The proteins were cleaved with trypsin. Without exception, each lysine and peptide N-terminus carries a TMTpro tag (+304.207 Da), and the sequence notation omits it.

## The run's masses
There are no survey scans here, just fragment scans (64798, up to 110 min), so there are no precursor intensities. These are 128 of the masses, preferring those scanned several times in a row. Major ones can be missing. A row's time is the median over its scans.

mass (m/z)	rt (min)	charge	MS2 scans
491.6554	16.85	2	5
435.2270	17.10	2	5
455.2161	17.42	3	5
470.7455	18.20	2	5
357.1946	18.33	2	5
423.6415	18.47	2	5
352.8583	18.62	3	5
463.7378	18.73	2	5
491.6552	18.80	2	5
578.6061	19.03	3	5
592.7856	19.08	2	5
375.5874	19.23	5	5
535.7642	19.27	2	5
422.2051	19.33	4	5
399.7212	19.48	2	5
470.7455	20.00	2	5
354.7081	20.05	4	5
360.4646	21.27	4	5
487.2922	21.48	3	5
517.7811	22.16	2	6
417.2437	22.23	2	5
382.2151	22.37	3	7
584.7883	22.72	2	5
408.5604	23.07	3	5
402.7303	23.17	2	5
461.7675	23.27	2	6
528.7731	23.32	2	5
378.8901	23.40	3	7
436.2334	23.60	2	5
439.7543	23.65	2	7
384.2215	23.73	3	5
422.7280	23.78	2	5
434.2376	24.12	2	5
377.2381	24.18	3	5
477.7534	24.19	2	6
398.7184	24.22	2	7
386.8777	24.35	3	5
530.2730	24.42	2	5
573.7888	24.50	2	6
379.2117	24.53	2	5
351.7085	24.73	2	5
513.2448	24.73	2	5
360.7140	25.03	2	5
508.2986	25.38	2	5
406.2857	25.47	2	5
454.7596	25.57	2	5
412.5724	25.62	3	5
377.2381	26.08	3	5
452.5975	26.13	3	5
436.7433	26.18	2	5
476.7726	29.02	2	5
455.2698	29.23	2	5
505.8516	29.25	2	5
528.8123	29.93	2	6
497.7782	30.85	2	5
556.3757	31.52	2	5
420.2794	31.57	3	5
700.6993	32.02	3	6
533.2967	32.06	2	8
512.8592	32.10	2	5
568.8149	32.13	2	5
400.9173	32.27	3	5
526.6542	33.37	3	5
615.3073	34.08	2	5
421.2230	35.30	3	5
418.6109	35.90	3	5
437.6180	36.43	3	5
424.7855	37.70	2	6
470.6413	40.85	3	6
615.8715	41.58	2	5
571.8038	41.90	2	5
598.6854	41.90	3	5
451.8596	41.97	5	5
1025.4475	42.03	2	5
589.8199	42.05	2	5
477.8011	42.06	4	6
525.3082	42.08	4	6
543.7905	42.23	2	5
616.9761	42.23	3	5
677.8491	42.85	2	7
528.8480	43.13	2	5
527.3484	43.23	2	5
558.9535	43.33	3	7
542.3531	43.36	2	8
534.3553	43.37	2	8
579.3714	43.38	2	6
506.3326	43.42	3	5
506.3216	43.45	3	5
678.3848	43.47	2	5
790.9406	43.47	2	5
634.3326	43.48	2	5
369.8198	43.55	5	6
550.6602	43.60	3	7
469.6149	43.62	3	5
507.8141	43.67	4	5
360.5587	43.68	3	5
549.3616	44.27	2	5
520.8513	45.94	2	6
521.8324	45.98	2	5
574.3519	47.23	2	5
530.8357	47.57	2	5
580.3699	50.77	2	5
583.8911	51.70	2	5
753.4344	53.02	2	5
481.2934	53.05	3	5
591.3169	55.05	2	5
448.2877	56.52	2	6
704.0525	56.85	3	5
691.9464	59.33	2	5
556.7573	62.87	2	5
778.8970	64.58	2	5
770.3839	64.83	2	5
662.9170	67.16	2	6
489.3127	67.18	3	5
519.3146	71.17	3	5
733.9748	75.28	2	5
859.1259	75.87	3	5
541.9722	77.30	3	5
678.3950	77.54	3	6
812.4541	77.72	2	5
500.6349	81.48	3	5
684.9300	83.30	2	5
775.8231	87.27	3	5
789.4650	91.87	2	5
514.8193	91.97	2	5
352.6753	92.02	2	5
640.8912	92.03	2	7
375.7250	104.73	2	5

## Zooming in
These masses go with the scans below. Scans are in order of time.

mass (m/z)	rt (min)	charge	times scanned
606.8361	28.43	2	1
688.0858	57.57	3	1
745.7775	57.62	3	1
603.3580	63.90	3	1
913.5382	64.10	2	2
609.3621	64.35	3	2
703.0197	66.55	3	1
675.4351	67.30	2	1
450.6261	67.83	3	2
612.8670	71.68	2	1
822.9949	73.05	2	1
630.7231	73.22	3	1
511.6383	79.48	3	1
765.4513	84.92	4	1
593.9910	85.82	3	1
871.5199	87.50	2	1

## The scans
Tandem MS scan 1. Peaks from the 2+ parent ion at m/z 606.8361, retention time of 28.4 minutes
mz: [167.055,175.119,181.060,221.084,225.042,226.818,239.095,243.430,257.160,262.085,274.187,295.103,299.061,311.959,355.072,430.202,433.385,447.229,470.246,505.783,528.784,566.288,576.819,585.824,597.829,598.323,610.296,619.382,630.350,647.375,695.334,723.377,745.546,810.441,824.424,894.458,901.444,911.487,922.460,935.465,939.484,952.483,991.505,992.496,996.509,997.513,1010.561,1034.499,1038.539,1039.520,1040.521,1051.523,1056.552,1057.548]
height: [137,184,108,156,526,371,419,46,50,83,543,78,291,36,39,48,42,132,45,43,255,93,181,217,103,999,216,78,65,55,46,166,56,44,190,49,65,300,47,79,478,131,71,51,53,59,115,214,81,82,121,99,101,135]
Leading candidate: GREYEVR
Confidence in the match: 90%
Could also be: -
Interpreted peaks: 175.119 is y1, 274.187 is y2, 566.288 is y4, 695.334 is y5, 647.375 is b3, 810.441 is b4, 939.484 is b5, 470.246 is b5(2+), 1038.539 is b6, 257.160 is y2-17, 630.350 is b3-17, 922.460 is b5-17, 619.382 is a3, 911.487 is a5, 1010.561 is a6, 597.829 is precursor-18(2+), 598.323 is precursor-17(2+)

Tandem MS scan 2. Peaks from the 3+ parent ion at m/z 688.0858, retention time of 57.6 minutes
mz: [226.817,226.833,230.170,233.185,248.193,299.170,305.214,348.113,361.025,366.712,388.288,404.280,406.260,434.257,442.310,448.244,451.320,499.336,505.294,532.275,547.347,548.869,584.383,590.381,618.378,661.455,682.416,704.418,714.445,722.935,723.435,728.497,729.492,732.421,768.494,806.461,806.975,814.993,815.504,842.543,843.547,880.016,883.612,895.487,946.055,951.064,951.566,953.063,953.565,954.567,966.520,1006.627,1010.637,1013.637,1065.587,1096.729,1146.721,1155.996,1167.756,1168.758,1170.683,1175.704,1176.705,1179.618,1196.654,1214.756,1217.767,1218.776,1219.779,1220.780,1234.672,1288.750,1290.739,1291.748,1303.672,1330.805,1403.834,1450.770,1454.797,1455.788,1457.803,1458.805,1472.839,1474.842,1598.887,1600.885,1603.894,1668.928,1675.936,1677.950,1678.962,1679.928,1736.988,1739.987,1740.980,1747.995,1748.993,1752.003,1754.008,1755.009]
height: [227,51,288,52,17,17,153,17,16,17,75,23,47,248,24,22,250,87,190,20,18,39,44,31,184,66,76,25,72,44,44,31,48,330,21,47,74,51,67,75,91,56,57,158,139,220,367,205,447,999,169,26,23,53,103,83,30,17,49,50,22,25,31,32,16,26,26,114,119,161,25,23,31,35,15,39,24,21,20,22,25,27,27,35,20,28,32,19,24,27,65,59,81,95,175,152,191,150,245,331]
Leading candidate: EALNYAVNKK
Confidence in the match: 99%
Could also be: -
Interpreted peaks: 451.320 is y1, 883.612 is y2, 442.310 is y2(2+), 499.336 is y3(2+), 1096.729 is y4, 548.869 is y4(2+), 1167.756 is y5, 584.383 is y5(2+), 722.935 is y7(2+), 814.993 is y9(2+), 434.257 is b1, 505.294 is b2, 618.378 is b3, 732.421 is b4, 895.487 is b5, 966.520 is b6, 1065.587 is b7, 1179.618 is b8, 806.461 is b9(2+), 406.260 is a1, 590.381 is a3, 682.416 is precursor-17(3+), 299.170 is int ALN, 305.214 is whole tag, 723.435 is y7(2+) M+1, 1168.758 is y5 M+1

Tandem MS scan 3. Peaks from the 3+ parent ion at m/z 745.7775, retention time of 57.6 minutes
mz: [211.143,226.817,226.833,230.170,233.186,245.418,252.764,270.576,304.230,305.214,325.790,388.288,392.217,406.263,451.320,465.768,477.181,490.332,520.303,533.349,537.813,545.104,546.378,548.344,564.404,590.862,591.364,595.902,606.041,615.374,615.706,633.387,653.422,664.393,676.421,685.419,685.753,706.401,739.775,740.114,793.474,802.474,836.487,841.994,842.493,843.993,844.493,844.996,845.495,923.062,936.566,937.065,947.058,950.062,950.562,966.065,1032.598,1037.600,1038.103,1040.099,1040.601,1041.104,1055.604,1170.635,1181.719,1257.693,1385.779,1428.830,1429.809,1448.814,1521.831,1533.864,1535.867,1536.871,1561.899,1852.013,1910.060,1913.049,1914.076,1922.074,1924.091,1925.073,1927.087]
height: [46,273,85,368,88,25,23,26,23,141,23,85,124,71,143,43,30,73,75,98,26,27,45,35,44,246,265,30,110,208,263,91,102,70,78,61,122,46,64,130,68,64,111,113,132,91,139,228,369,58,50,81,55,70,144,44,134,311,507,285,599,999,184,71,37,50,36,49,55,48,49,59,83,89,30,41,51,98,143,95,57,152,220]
Leading candidate: TNIKDSSGKPLY
Confidence in the match: 99%
Could also be: -
Interpreted peaks: 392.217 is y3, 1055.604 is y7, 1170.635 is y8, 406.263 is b1, 520.303 is b2, 633.387 is b3, 533.349 is b4(2+), 590.862 is b5(2+), 706.401 is b8(2+), 950.562 is y6-18, 1037.600 is y7-18, 615.374 is b3-18, 739.775 is precursor-18(3+), 305.214 is whole tag, 591.364 is b5(2+) M+1, 740.114 is precursor-18(3+) M+1

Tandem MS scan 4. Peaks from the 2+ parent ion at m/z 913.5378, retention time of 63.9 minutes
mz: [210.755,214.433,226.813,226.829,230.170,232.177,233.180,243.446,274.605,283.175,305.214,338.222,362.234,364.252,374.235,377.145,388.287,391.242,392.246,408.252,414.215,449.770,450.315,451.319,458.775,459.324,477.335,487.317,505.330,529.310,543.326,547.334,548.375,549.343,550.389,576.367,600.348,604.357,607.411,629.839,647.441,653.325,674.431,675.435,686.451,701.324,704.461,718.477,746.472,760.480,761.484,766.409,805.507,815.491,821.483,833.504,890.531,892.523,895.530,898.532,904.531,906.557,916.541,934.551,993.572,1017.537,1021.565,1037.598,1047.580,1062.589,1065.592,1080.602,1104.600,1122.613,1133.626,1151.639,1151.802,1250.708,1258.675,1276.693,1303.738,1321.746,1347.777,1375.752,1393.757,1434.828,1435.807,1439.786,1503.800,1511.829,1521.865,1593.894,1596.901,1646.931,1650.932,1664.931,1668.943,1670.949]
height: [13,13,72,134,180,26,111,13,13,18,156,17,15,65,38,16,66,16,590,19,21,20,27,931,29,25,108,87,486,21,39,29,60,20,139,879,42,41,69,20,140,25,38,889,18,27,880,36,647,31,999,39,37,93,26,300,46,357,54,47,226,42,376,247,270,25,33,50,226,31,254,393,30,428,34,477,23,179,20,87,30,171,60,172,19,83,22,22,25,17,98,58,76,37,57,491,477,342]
Leading candidate: SIAVASTMGPGVK
Confidence in the match: 99%
Could also be: -
Interpreted peaks: 451.319 is y1, 550.389 is y2, 607.411 is y3, 704.461 is y4, 761.484 is y5, 892.523 is y6, 993.572 is y7, 1080.602 is y8, 1151.639 is y9, 1250.708 is y10, 1321.746 is y11, 1434.828 is y12, 392.246 is b1, 505.330 is b2, 576.367 is b3, 675.435 is b4, 746.472 is b5, 833.504 is b6, 934.551 is b7, 1065.592 is b8, 1122.613 is b9, 1276.693 is b11, 1375.752 is b12, 686.451 is y4-18, 1062.589 is y8-18, 1133.626 is y9-18, 1303.738 is y11-18, 487.317 is b2-18, 815.491 is b6-18, 916.541 is b7-18, 1047.580 is b8-18, 1104.600 is b9-18, 1258.675 is b11-18, 364.252 is a1, 477.335 is a2, 548.375 is a3, 647.441 is a4, 718.477 is a5, 805.507 is a6, 906.557 is a7, 1037.598 is a8, 904.531 is precursor-18(2+), 305.214 is whole tag

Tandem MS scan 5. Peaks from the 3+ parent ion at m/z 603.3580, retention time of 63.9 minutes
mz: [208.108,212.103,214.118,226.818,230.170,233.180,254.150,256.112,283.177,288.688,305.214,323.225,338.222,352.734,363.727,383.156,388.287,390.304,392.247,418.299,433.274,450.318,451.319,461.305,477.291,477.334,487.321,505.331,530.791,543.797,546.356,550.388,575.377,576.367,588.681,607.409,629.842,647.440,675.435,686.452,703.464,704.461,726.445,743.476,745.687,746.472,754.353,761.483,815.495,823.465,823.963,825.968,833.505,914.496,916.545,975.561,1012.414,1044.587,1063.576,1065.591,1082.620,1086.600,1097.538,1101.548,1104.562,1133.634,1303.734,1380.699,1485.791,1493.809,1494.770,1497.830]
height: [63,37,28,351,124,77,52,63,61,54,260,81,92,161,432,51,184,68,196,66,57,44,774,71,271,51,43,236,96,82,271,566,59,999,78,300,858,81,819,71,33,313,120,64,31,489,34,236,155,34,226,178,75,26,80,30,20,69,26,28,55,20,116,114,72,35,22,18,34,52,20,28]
Against scan 4, the neutral mass is about 18.01 Da lighter. The peaks in common include scan 4's b4, b5, b6, y1, y2, y3, y4 and y5. Moved by the same mass: that scan's b7 to 916.545, y7 to 975.561, y9 to 1133.634, y11 to 1303.734.
Leading candidate: SIAVAST[-18.0106]MGPGVK
Confidence in the match: 85%
Could also be: -
Interpreted peaks: 451.319 is y1, 550.388 is y2, 607.409 is y3, 704.461 is y4, 352.734 is y4(2+), 761.483 is y5, 975.561 is y7, 1133.634 is y9, 1303.734 is y11, 392.247 is b1, 505.331 is b2, 576.367 is b3, 675.435 is b4, 746.472 is b5, 833.505 is b6, 916.545 is b7, 686.452 is y4-18, 1044.587 is y8-18, 487.321 is b2-18, 815.495 is b6-18, 1086.600 is b9-18, 477.334 is a2, 647.440 is a4, 212.103 is int GPG, 254.150 is int PGV, 305.214 is whole tag

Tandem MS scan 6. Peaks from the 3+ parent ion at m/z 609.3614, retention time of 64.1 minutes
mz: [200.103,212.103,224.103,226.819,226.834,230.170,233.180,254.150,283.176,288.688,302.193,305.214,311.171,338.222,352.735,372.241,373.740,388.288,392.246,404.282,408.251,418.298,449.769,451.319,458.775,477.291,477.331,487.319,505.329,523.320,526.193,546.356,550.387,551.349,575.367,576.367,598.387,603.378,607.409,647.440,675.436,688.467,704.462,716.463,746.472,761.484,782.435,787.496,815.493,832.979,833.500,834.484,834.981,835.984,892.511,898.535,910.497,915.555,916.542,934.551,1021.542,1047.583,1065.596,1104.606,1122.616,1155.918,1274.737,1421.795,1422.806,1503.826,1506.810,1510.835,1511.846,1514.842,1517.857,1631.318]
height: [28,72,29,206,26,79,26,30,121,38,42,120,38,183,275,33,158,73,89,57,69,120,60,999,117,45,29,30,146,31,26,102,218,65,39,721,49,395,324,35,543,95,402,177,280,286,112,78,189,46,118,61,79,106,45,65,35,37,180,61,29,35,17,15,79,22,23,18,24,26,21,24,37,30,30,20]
Same neutral mass as scan 4, at another charge and at about the same time. The peaks in common include that scan's b7, b8, b9, y1, y2, y3, y4 and y5.
Leading candidate: SIAVASTMGPGVK
Confidence in the match: 99%
Could also be: -
Interpreted peaks: 451.319 is y1, 550.387 is y2, 607.409 is y3, 704.462 is y4, 352.735 is y4(2+), 761.484 is y5, 392.246 is b1, 505.329 is b2, 576.367 is b3, 675.436 is b4, 746.472 is b5, 833.500 is b6, 934.551 is b7, 1065.596 is b8, 1122.616 is b9, 487.319 is b2-18, 815.493 is b6-18, 916.542 is b7-18, 1047.583 is b8-18, 1104.606 is b9-18, 477.331 is a2, 647.440 is a4, 212.103 is int GPG, 254.150 is int PGV, 311.171 is int GPGV, 305.214 is whole tag

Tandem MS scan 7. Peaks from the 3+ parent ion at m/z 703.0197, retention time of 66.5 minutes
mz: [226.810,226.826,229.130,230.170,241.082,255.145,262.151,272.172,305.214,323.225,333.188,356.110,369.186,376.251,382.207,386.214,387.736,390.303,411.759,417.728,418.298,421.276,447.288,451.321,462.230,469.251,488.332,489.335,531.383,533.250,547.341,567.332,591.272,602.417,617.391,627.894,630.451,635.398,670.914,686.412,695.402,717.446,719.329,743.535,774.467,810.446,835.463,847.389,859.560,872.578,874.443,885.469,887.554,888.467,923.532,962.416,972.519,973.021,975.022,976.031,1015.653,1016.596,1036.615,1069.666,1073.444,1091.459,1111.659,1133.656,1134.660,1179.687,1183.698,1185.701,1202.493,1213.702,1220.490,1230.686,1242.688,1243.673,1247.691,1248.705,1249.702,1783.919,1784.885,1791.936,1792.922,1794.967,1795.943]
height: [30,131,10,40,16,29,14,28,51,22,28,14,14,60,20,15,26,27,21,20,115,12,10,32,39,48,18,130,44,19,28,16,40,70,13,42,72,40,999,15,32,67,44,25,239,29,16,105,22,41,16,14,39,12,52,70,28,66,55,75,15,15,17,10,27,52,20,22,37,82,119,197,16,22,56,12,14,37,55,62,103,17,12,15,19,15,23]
Leading candidate: ALIDGIEEDGAQEEASR
Confidence in the match: 99%
Could also be: -
Interpreted peaks: 262.151 is y2, 333.188 is y3, 462.230 is y4, 591.272 is y5, 719.329 is y6, 847.389 is y8, 962.416 is y9, 1091.459 is y10, 1220.490 is y11, 376.251 is b1, 489.335 is b2, 602.417 is b3, 717.446 is b4, 774.467 is b5, 887.554 is b6, 1016.596 is b7, 1073.444 is y10-18, 1202.493 is y11-18, 859.560 is a6, 305.214 is whole tag
Likely interfering peptide: LIVIEM[+15.9949]NPR (2+), giving 272.172 is y2, 386.214 is y3, 531.383 is b2, 533.250 is y4, 630.451 is b3, 743.535 is b4, 872.578 is b5, 874.443 is y7, 1133.656 is b7

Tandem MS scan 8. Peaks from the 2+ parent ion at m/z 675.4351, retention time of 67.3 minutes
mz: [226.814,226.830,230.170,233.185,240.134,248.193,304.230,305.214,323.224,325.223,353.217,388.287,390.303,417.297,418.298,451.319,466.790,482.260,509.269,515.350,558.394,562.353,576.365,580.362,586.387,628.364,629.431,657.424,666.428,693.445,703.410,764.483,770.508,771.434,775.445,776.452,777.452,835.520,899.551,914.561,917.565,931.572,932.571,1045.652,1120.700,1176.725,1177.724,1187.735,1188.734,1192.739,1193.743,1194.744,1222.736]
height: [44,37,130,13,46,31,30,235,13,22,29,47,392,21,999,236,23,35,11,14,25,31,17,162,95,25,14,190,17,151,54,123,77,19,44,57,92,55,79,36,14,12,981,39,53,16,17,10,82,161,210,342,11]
Leading candidate: LPAALEK
Confidence in the match: 95%
Could also be: -
Interpreted peaks: 451.319 is y1, 580.362 is y2, 693.445 is y3, 764.483 is y4, 835.520 is y5, 932.571 is y6, 466.790 is y6(2+), 418.298 is b1, 515.350 is b2, 586.387 is b3, 657.424 is b4, 770.508 is b5, 899.551 is b6, 562.353 is y2-18, 914.561 is y6-18, 390.303 is a1, 558.394 is a3, 629.431 is a4, 666.428 is precursor-18(2+), 240.134 is int PAA, 353.217 is int PAAL, 482.260 is int PAALE, 305.214 is whole tag

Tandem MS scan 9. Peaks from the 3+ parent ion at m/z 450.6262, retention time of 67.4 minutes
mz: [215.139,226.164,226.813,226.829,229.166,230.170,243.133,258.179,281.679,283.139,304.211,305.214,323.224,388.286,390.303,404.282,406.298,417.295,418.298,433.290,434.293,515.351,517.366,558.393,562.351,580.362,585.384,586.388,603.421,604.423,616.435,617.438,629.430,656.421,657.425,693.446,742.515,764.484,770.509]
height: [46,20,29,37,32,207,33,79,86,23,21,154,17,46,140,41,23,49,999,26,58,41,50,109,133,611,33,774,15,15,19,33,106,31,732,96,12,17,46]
The same neutral mass as scan 8, at another charge and at about the same time. Recurring here: that scan's b1, b2, b3, b4, b5, y2, y3 and y4.
Leading candidate: LPAALEK
Confidence in the match: 95%
Could also be: -
Interpreted peaks: 226.164 is y1(2+), 580.362 is y2, 693.446 is y3, 764.484 is y4, 418.298 is b1, 515.351 is b2, 586.388 is b3, 657.425 is b4, 770.509 is b5, 434.293 is y1-17, 562.351 is y2-18, 281.679 is y2-18(2+), 390.303 is a1, 558.393 is a3, 629.430 is a4, 742.515 is a5, 215.139 is int LE-28, 243.133 is int LE, 305.214 is whole tag

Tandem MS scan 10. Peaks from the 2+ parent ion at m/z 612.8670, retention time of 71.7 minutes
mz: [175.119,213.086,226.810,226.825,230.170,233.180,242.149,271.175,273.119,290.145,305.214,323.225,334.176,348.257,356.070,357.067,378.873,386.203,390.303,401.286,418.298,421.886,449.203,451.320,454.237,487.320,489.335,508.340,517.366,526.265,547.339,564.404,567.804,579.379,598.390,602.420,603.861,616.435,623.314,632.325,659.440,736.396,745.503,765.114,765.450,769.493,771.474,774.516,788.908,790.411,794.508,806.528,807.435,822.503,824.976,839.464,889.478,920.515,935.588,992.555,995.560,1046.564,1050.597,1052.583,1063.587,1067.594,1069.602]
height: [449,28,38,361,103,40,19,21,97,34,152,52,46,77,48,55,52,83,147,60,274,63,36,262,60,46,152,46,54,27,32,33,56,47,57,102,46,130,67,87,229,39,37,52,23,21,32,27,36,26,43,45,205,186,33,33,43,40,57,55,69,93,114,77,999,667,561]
Leading candidate: IALGYLDR
Confidence in the match: 99%
Could also be: -
Interpreted peaks: 175.119 is y1, 290.145 is y2, 623.314 is y5, 736.396 is y6, 807.435 is y7, 418.298 is b1, 489.335 is b2, 602.420 is b3, 659.440 is b4, 822.503 is b5, 935.588 is b6, 273.119 is y2-17, 386.203 is y3-17, 790.411 is y7-17, 390.303 is a1, 794.508 is a5, 603.861 is precursor-18(2+), 242.149 is int ALG, 334.176 is int LGY, 449.203 is int GYLD, 305.214 is whole tag

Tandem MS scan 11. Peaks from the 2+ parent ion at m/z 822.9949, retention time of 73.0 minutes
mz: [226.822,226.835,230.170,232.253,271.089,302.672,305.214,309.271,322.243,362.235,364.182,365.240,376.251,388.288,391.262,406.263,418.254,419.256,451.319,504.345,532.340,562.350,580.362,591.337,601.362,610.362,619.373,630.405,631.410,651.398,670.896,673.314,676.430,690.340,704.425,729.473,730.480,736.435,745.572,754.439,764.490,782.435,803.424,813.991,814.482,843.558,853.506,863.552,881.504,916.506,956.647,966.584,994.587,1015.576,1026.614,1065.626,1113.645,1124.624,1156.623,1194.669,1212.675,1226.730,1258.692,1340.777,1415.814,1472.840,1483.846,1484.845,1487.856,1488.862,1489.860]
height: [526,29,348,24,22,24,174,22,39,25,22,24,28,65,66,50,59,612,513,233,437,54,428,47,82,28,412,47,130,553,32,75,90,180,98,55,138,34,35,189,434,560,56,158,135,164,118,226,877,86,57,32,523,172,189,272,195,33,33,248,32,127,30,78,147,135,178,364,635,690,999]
Leading candidate: NLSYVLAEK
Confidence in the match: 99%
Could also be: -
Interpreted peaks: 451.319 is y1, 580.362 is y2, 651.398 is y3, 863.552 is y5, 1026.614 is y6, 1113.645 is y7, 1226.730 is y8, 419.256 is b1, 532.340 is b2, 619.373 is b3, 782.435 is b4, 881.504 is b5, 994.587 is b6, 1065.626 is b7, 1194.669 is b8, 562.350 is y2-18, 601.362 is b3-18, 391.262 is a1, 504.345 is a2, 754.439 is a4, 853.506 is a5, 813.991 is precursor-18(2+), 814.482 is precursor-17(2+), 305.214 is whole tag
Likely interfering peptide: NIVVIIPSTTER (2+), giving 631.410 is b3, 690.340 is y6, 730.480 is b4, 803.424 is y7, 843.558 is b5, 916.506 is y8, 956.647 is b6, 1015.576 is y9

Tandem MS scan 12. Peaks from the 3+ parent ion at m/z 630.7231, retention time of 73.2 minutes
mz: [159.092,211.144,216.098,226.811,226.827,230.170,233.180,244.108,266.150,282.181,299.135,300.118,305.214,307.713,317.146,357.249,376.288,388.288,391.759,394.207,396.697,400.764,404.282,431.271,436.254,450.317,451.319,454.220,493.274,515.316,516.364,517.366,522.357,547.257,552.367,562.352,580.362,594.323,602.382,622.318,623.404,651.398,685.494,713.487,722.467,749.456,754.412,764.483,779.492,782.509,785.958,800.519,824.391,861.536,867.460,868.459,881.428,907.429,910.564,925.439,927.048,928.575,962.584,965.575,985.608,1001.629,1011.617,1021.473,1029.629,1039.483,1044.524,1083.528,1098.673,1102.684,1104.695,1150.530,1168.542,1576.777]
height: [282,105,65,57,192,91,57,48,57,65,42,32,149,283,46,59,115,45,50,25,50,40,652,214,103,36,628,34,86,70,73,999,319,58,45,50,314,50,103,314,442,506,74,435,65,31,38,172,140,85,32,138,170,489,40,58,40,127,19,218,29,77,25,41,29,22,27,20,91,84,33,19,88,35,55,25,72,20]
Leading candidate: VLPVSQTPLAEK
Confidence in the match: 99%
Could also be: -
Interpreted peaks: 451.319 is y1, 580.362 is y2, 651.398 is y3, 764.483 is y4, 861.536 is y5, 431.271 is y5(2+), 962.584 is y6, 404.282 is b1, 517.366 is b2, 713.487 is b4, 800.519 is b5, 928.575 is b6, 1029.629 is b7, 562.352 is y2-18, 782.509 is b5-18, 910.564 is b6-18, 1011.617 is b7-18, 376.288 is a1, 685.494 is a4, 1001.629 is a7, 211.144 is int LP, 216.098 is int SQ, 282.181 is int PLA, 299.135 is int SQT-18, 317.146 is int SQT, 305.214 is whole tag
Likely interfering peptide: M[+15.9949]GEWTWGVTAK (3+), giving 522.357 is y2, 623.404 is y3, 779.492 is y5, 824.391 is b4, 925.439 is b5, 965.575 is y6, 1168.542 is b7

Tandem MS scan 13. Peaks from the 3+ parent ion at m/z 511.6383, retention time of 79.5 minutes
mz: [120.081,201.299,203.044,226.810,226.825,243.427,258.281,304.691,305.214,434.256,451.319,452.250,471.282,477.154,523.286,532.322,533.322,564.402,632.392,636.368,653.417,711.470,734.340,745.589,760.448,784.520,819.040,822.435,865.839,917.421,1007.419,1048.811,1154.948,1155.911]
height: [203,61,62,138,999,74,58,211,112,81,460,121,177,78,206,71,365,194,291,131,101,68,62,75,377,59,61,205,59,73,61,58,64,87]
Leading candidate: M[+15.9949]AIADFLK
Confidence in the match: 99%
Could also be: -
Interpreted peaks: 451.319 is y1, 564.402 is y2, 711.470 is y3, 452.250 is b1, 523.286 is b2, 636.368 is b3, 822.435 is b5, 532.322 is y7-18(2+), 120.081 is immonium F, 305.214 is whole tag

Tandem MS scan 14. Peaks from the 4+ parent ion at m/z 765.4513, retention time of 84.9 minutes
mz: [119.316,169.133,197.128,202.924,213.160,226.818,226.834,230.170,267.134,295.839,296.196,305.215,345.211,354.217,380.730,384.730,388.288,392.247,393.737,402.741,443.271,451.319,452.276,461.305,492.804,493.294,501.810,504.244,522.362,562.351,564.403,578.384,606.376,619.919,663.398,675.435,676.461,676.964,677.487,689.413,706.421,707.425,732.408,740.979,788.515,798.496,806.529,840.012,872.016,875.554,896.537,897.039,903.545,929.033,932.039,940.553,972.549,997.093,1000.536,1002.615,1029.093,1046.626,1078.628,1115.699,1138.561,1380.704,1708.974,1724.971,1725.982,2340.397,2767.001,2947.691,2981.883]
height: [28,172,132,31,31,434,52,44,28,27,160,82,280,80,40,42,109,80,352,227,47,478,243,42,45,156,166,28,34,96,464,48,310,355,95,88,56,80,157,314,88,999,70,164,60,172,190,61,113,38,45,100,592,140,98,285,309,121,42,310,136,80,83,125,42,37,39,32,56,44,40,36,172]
Leading candidate: STLTPVVISNM[+15.9949]DEIKELIK
Confidence in the match: 99%
Could also be: -
Interpreted peaks: 451.319 is y1, 564.403 is y2, 677.487 is y3, 806.529 is y4, 619.919 is y5(2+), 676.461 is y6(2+), 740.979 is y7(2+), 798.496 is y8(2+), 872.016 is y9(2+), 929.033 is y10(2+), 972.549 is y11(2+), 1029.093 is y12(2+), 1078.628 is y13(2+), 392.247 is b1, 493.294 is b2, 606.376 is b3, 707.425 is b4, 903.545 is b6, 1002.615 is b7, 1115.699 is b8, 788.515 is y4-18, 1725.982 is y9-17, 840.012 is y9-64(2+), 897.039 is y10-64(2+), 940.553 is y11-64(2+), 997.093 is y12-64(2+), 1046.626 is y13-64(2+), 689.413 is b4-18, 578.384 is a3, 875.554 is a6, 169.133 is int PV-28, 197.128 is int PV, 213.160 is int VI, 296.196 is int PVV, 562.351 is int KE, 675.435 is int EIK, 305.215 is whole tag, 676.964 is y6(2+) M+1

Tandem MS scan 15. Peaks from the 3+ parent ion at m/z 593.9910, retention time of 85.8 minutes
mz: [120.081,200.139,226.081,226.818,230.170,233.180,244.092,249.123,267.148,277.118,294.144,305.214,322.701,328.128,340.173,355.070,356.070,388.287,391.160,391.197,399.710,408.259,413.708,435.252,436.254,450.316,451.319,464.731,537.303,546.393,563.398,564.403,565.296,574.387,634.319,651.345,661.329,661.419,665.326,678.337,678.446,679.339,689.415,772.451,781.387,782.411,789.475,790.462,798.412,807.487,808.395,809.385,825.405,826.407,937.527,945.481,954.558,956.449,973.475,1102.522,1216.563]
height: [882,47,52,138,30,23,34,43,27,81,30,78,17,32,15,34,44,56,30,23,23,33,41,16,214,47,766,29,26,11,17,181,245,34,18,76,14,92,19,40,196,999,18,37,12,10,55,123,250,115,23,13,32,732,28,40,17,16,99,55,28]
Leading candidate: MENFFENLK
Confidence in the match: 99%
Could also be: -
Interpreted peaks: 451.319 is y1, 564.403 is y2, 678.446 is y3, 807.487 is y4, 954.558 is y5, 436.254 is b1, 565.296 is b2, 679.339 is b3, 826.407 is b4, 973.475 is b5, 1102.522 is b6, 1216.563 is b7, 546.393 is y2-18, 661.419 is y3-17, 789.475 is y4-18, 790.462 is y4-17, 937.527 is y5-17, 661.329 is b3-18, 808.395 is b4-18, 809.385 is b4-17, 956.449 is b5-17, 408.259 is a1, 537.303 is a2, 651.345 is a3, 798.412 is a4, 945.481 is a5, 226.081 is int EN-18, 244.092 is int EN, 249.123 is int FE-28, 277.118 is int FE, 391.160 is int ENF, 120.081 is immonium F, 305.214 is whole tag

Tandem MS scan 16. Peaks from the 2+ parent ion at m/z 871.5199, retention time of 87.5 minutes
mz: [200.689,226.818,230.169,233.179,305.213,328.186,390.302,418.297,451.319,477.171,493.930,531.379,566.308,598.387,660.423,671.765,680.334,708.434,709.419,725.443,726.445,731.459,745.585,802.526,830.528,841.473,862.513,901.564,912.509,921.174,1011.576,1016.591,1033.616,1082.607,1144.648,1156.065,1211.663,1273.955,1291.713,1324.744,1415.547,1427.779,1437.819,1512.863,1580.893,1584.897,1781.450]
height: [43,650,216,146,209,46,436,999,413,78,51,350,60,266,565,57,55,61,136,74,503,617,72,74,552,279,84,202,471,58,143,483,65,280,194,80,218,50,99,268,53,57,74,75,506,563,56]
Leading candidate: IIEAVADQFK
Confidence in the match: 99%
Could also be: -
Interpreted peaks: 451.319 is y1, 598.387 is y2, 726.445 is y3, 841.473 is y4, 912.509 is y5, 1011.576 is y6, 1082.607 is y7, 1211.663 is y8, 1324.744 is y9, 418.297 is b1, 531.379 is b2, 660.423 is b3, 731.459 is b4, 830.528 is b5, 901.564 is b6, 1016.591 is b7, 1144.648 is b8, 1291.713 is b9, 708.434 is y3-18, 709.419 is y3-17, 390.302 is a1, 862.513 is precursor-18(2+), 305.213 is whole tag

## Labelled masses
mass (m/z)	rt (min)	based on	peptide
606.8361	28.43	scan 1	GREYEVR
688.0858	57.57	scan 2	EALNYAVNKK
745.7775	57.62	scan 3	TNIKDSSGKPLY
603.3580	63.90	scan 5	SIAVAST[-18.0106]MGPGVK
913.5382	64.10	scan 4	SIAVASTMGPGVK
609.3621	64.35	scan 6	SIAVASTMGPGVK
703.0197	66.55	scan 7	ALIDGIEEDGAQEEASR
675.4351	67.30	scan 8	LPAALEK
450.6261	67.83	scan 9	LPAALEK
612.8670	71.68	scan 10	IALGYLDR
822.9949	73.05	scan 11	NLSYVLAEK
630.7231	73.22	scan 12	VLPVSQTPLAEK
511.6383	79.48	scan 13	M[+15.9949]AIADFLK
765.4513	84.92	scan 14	STLTPVVISNM[+15.9949]DEIKELIK
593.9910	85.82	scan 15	MENFFENLK
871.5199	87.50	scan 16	IIEAVADQFK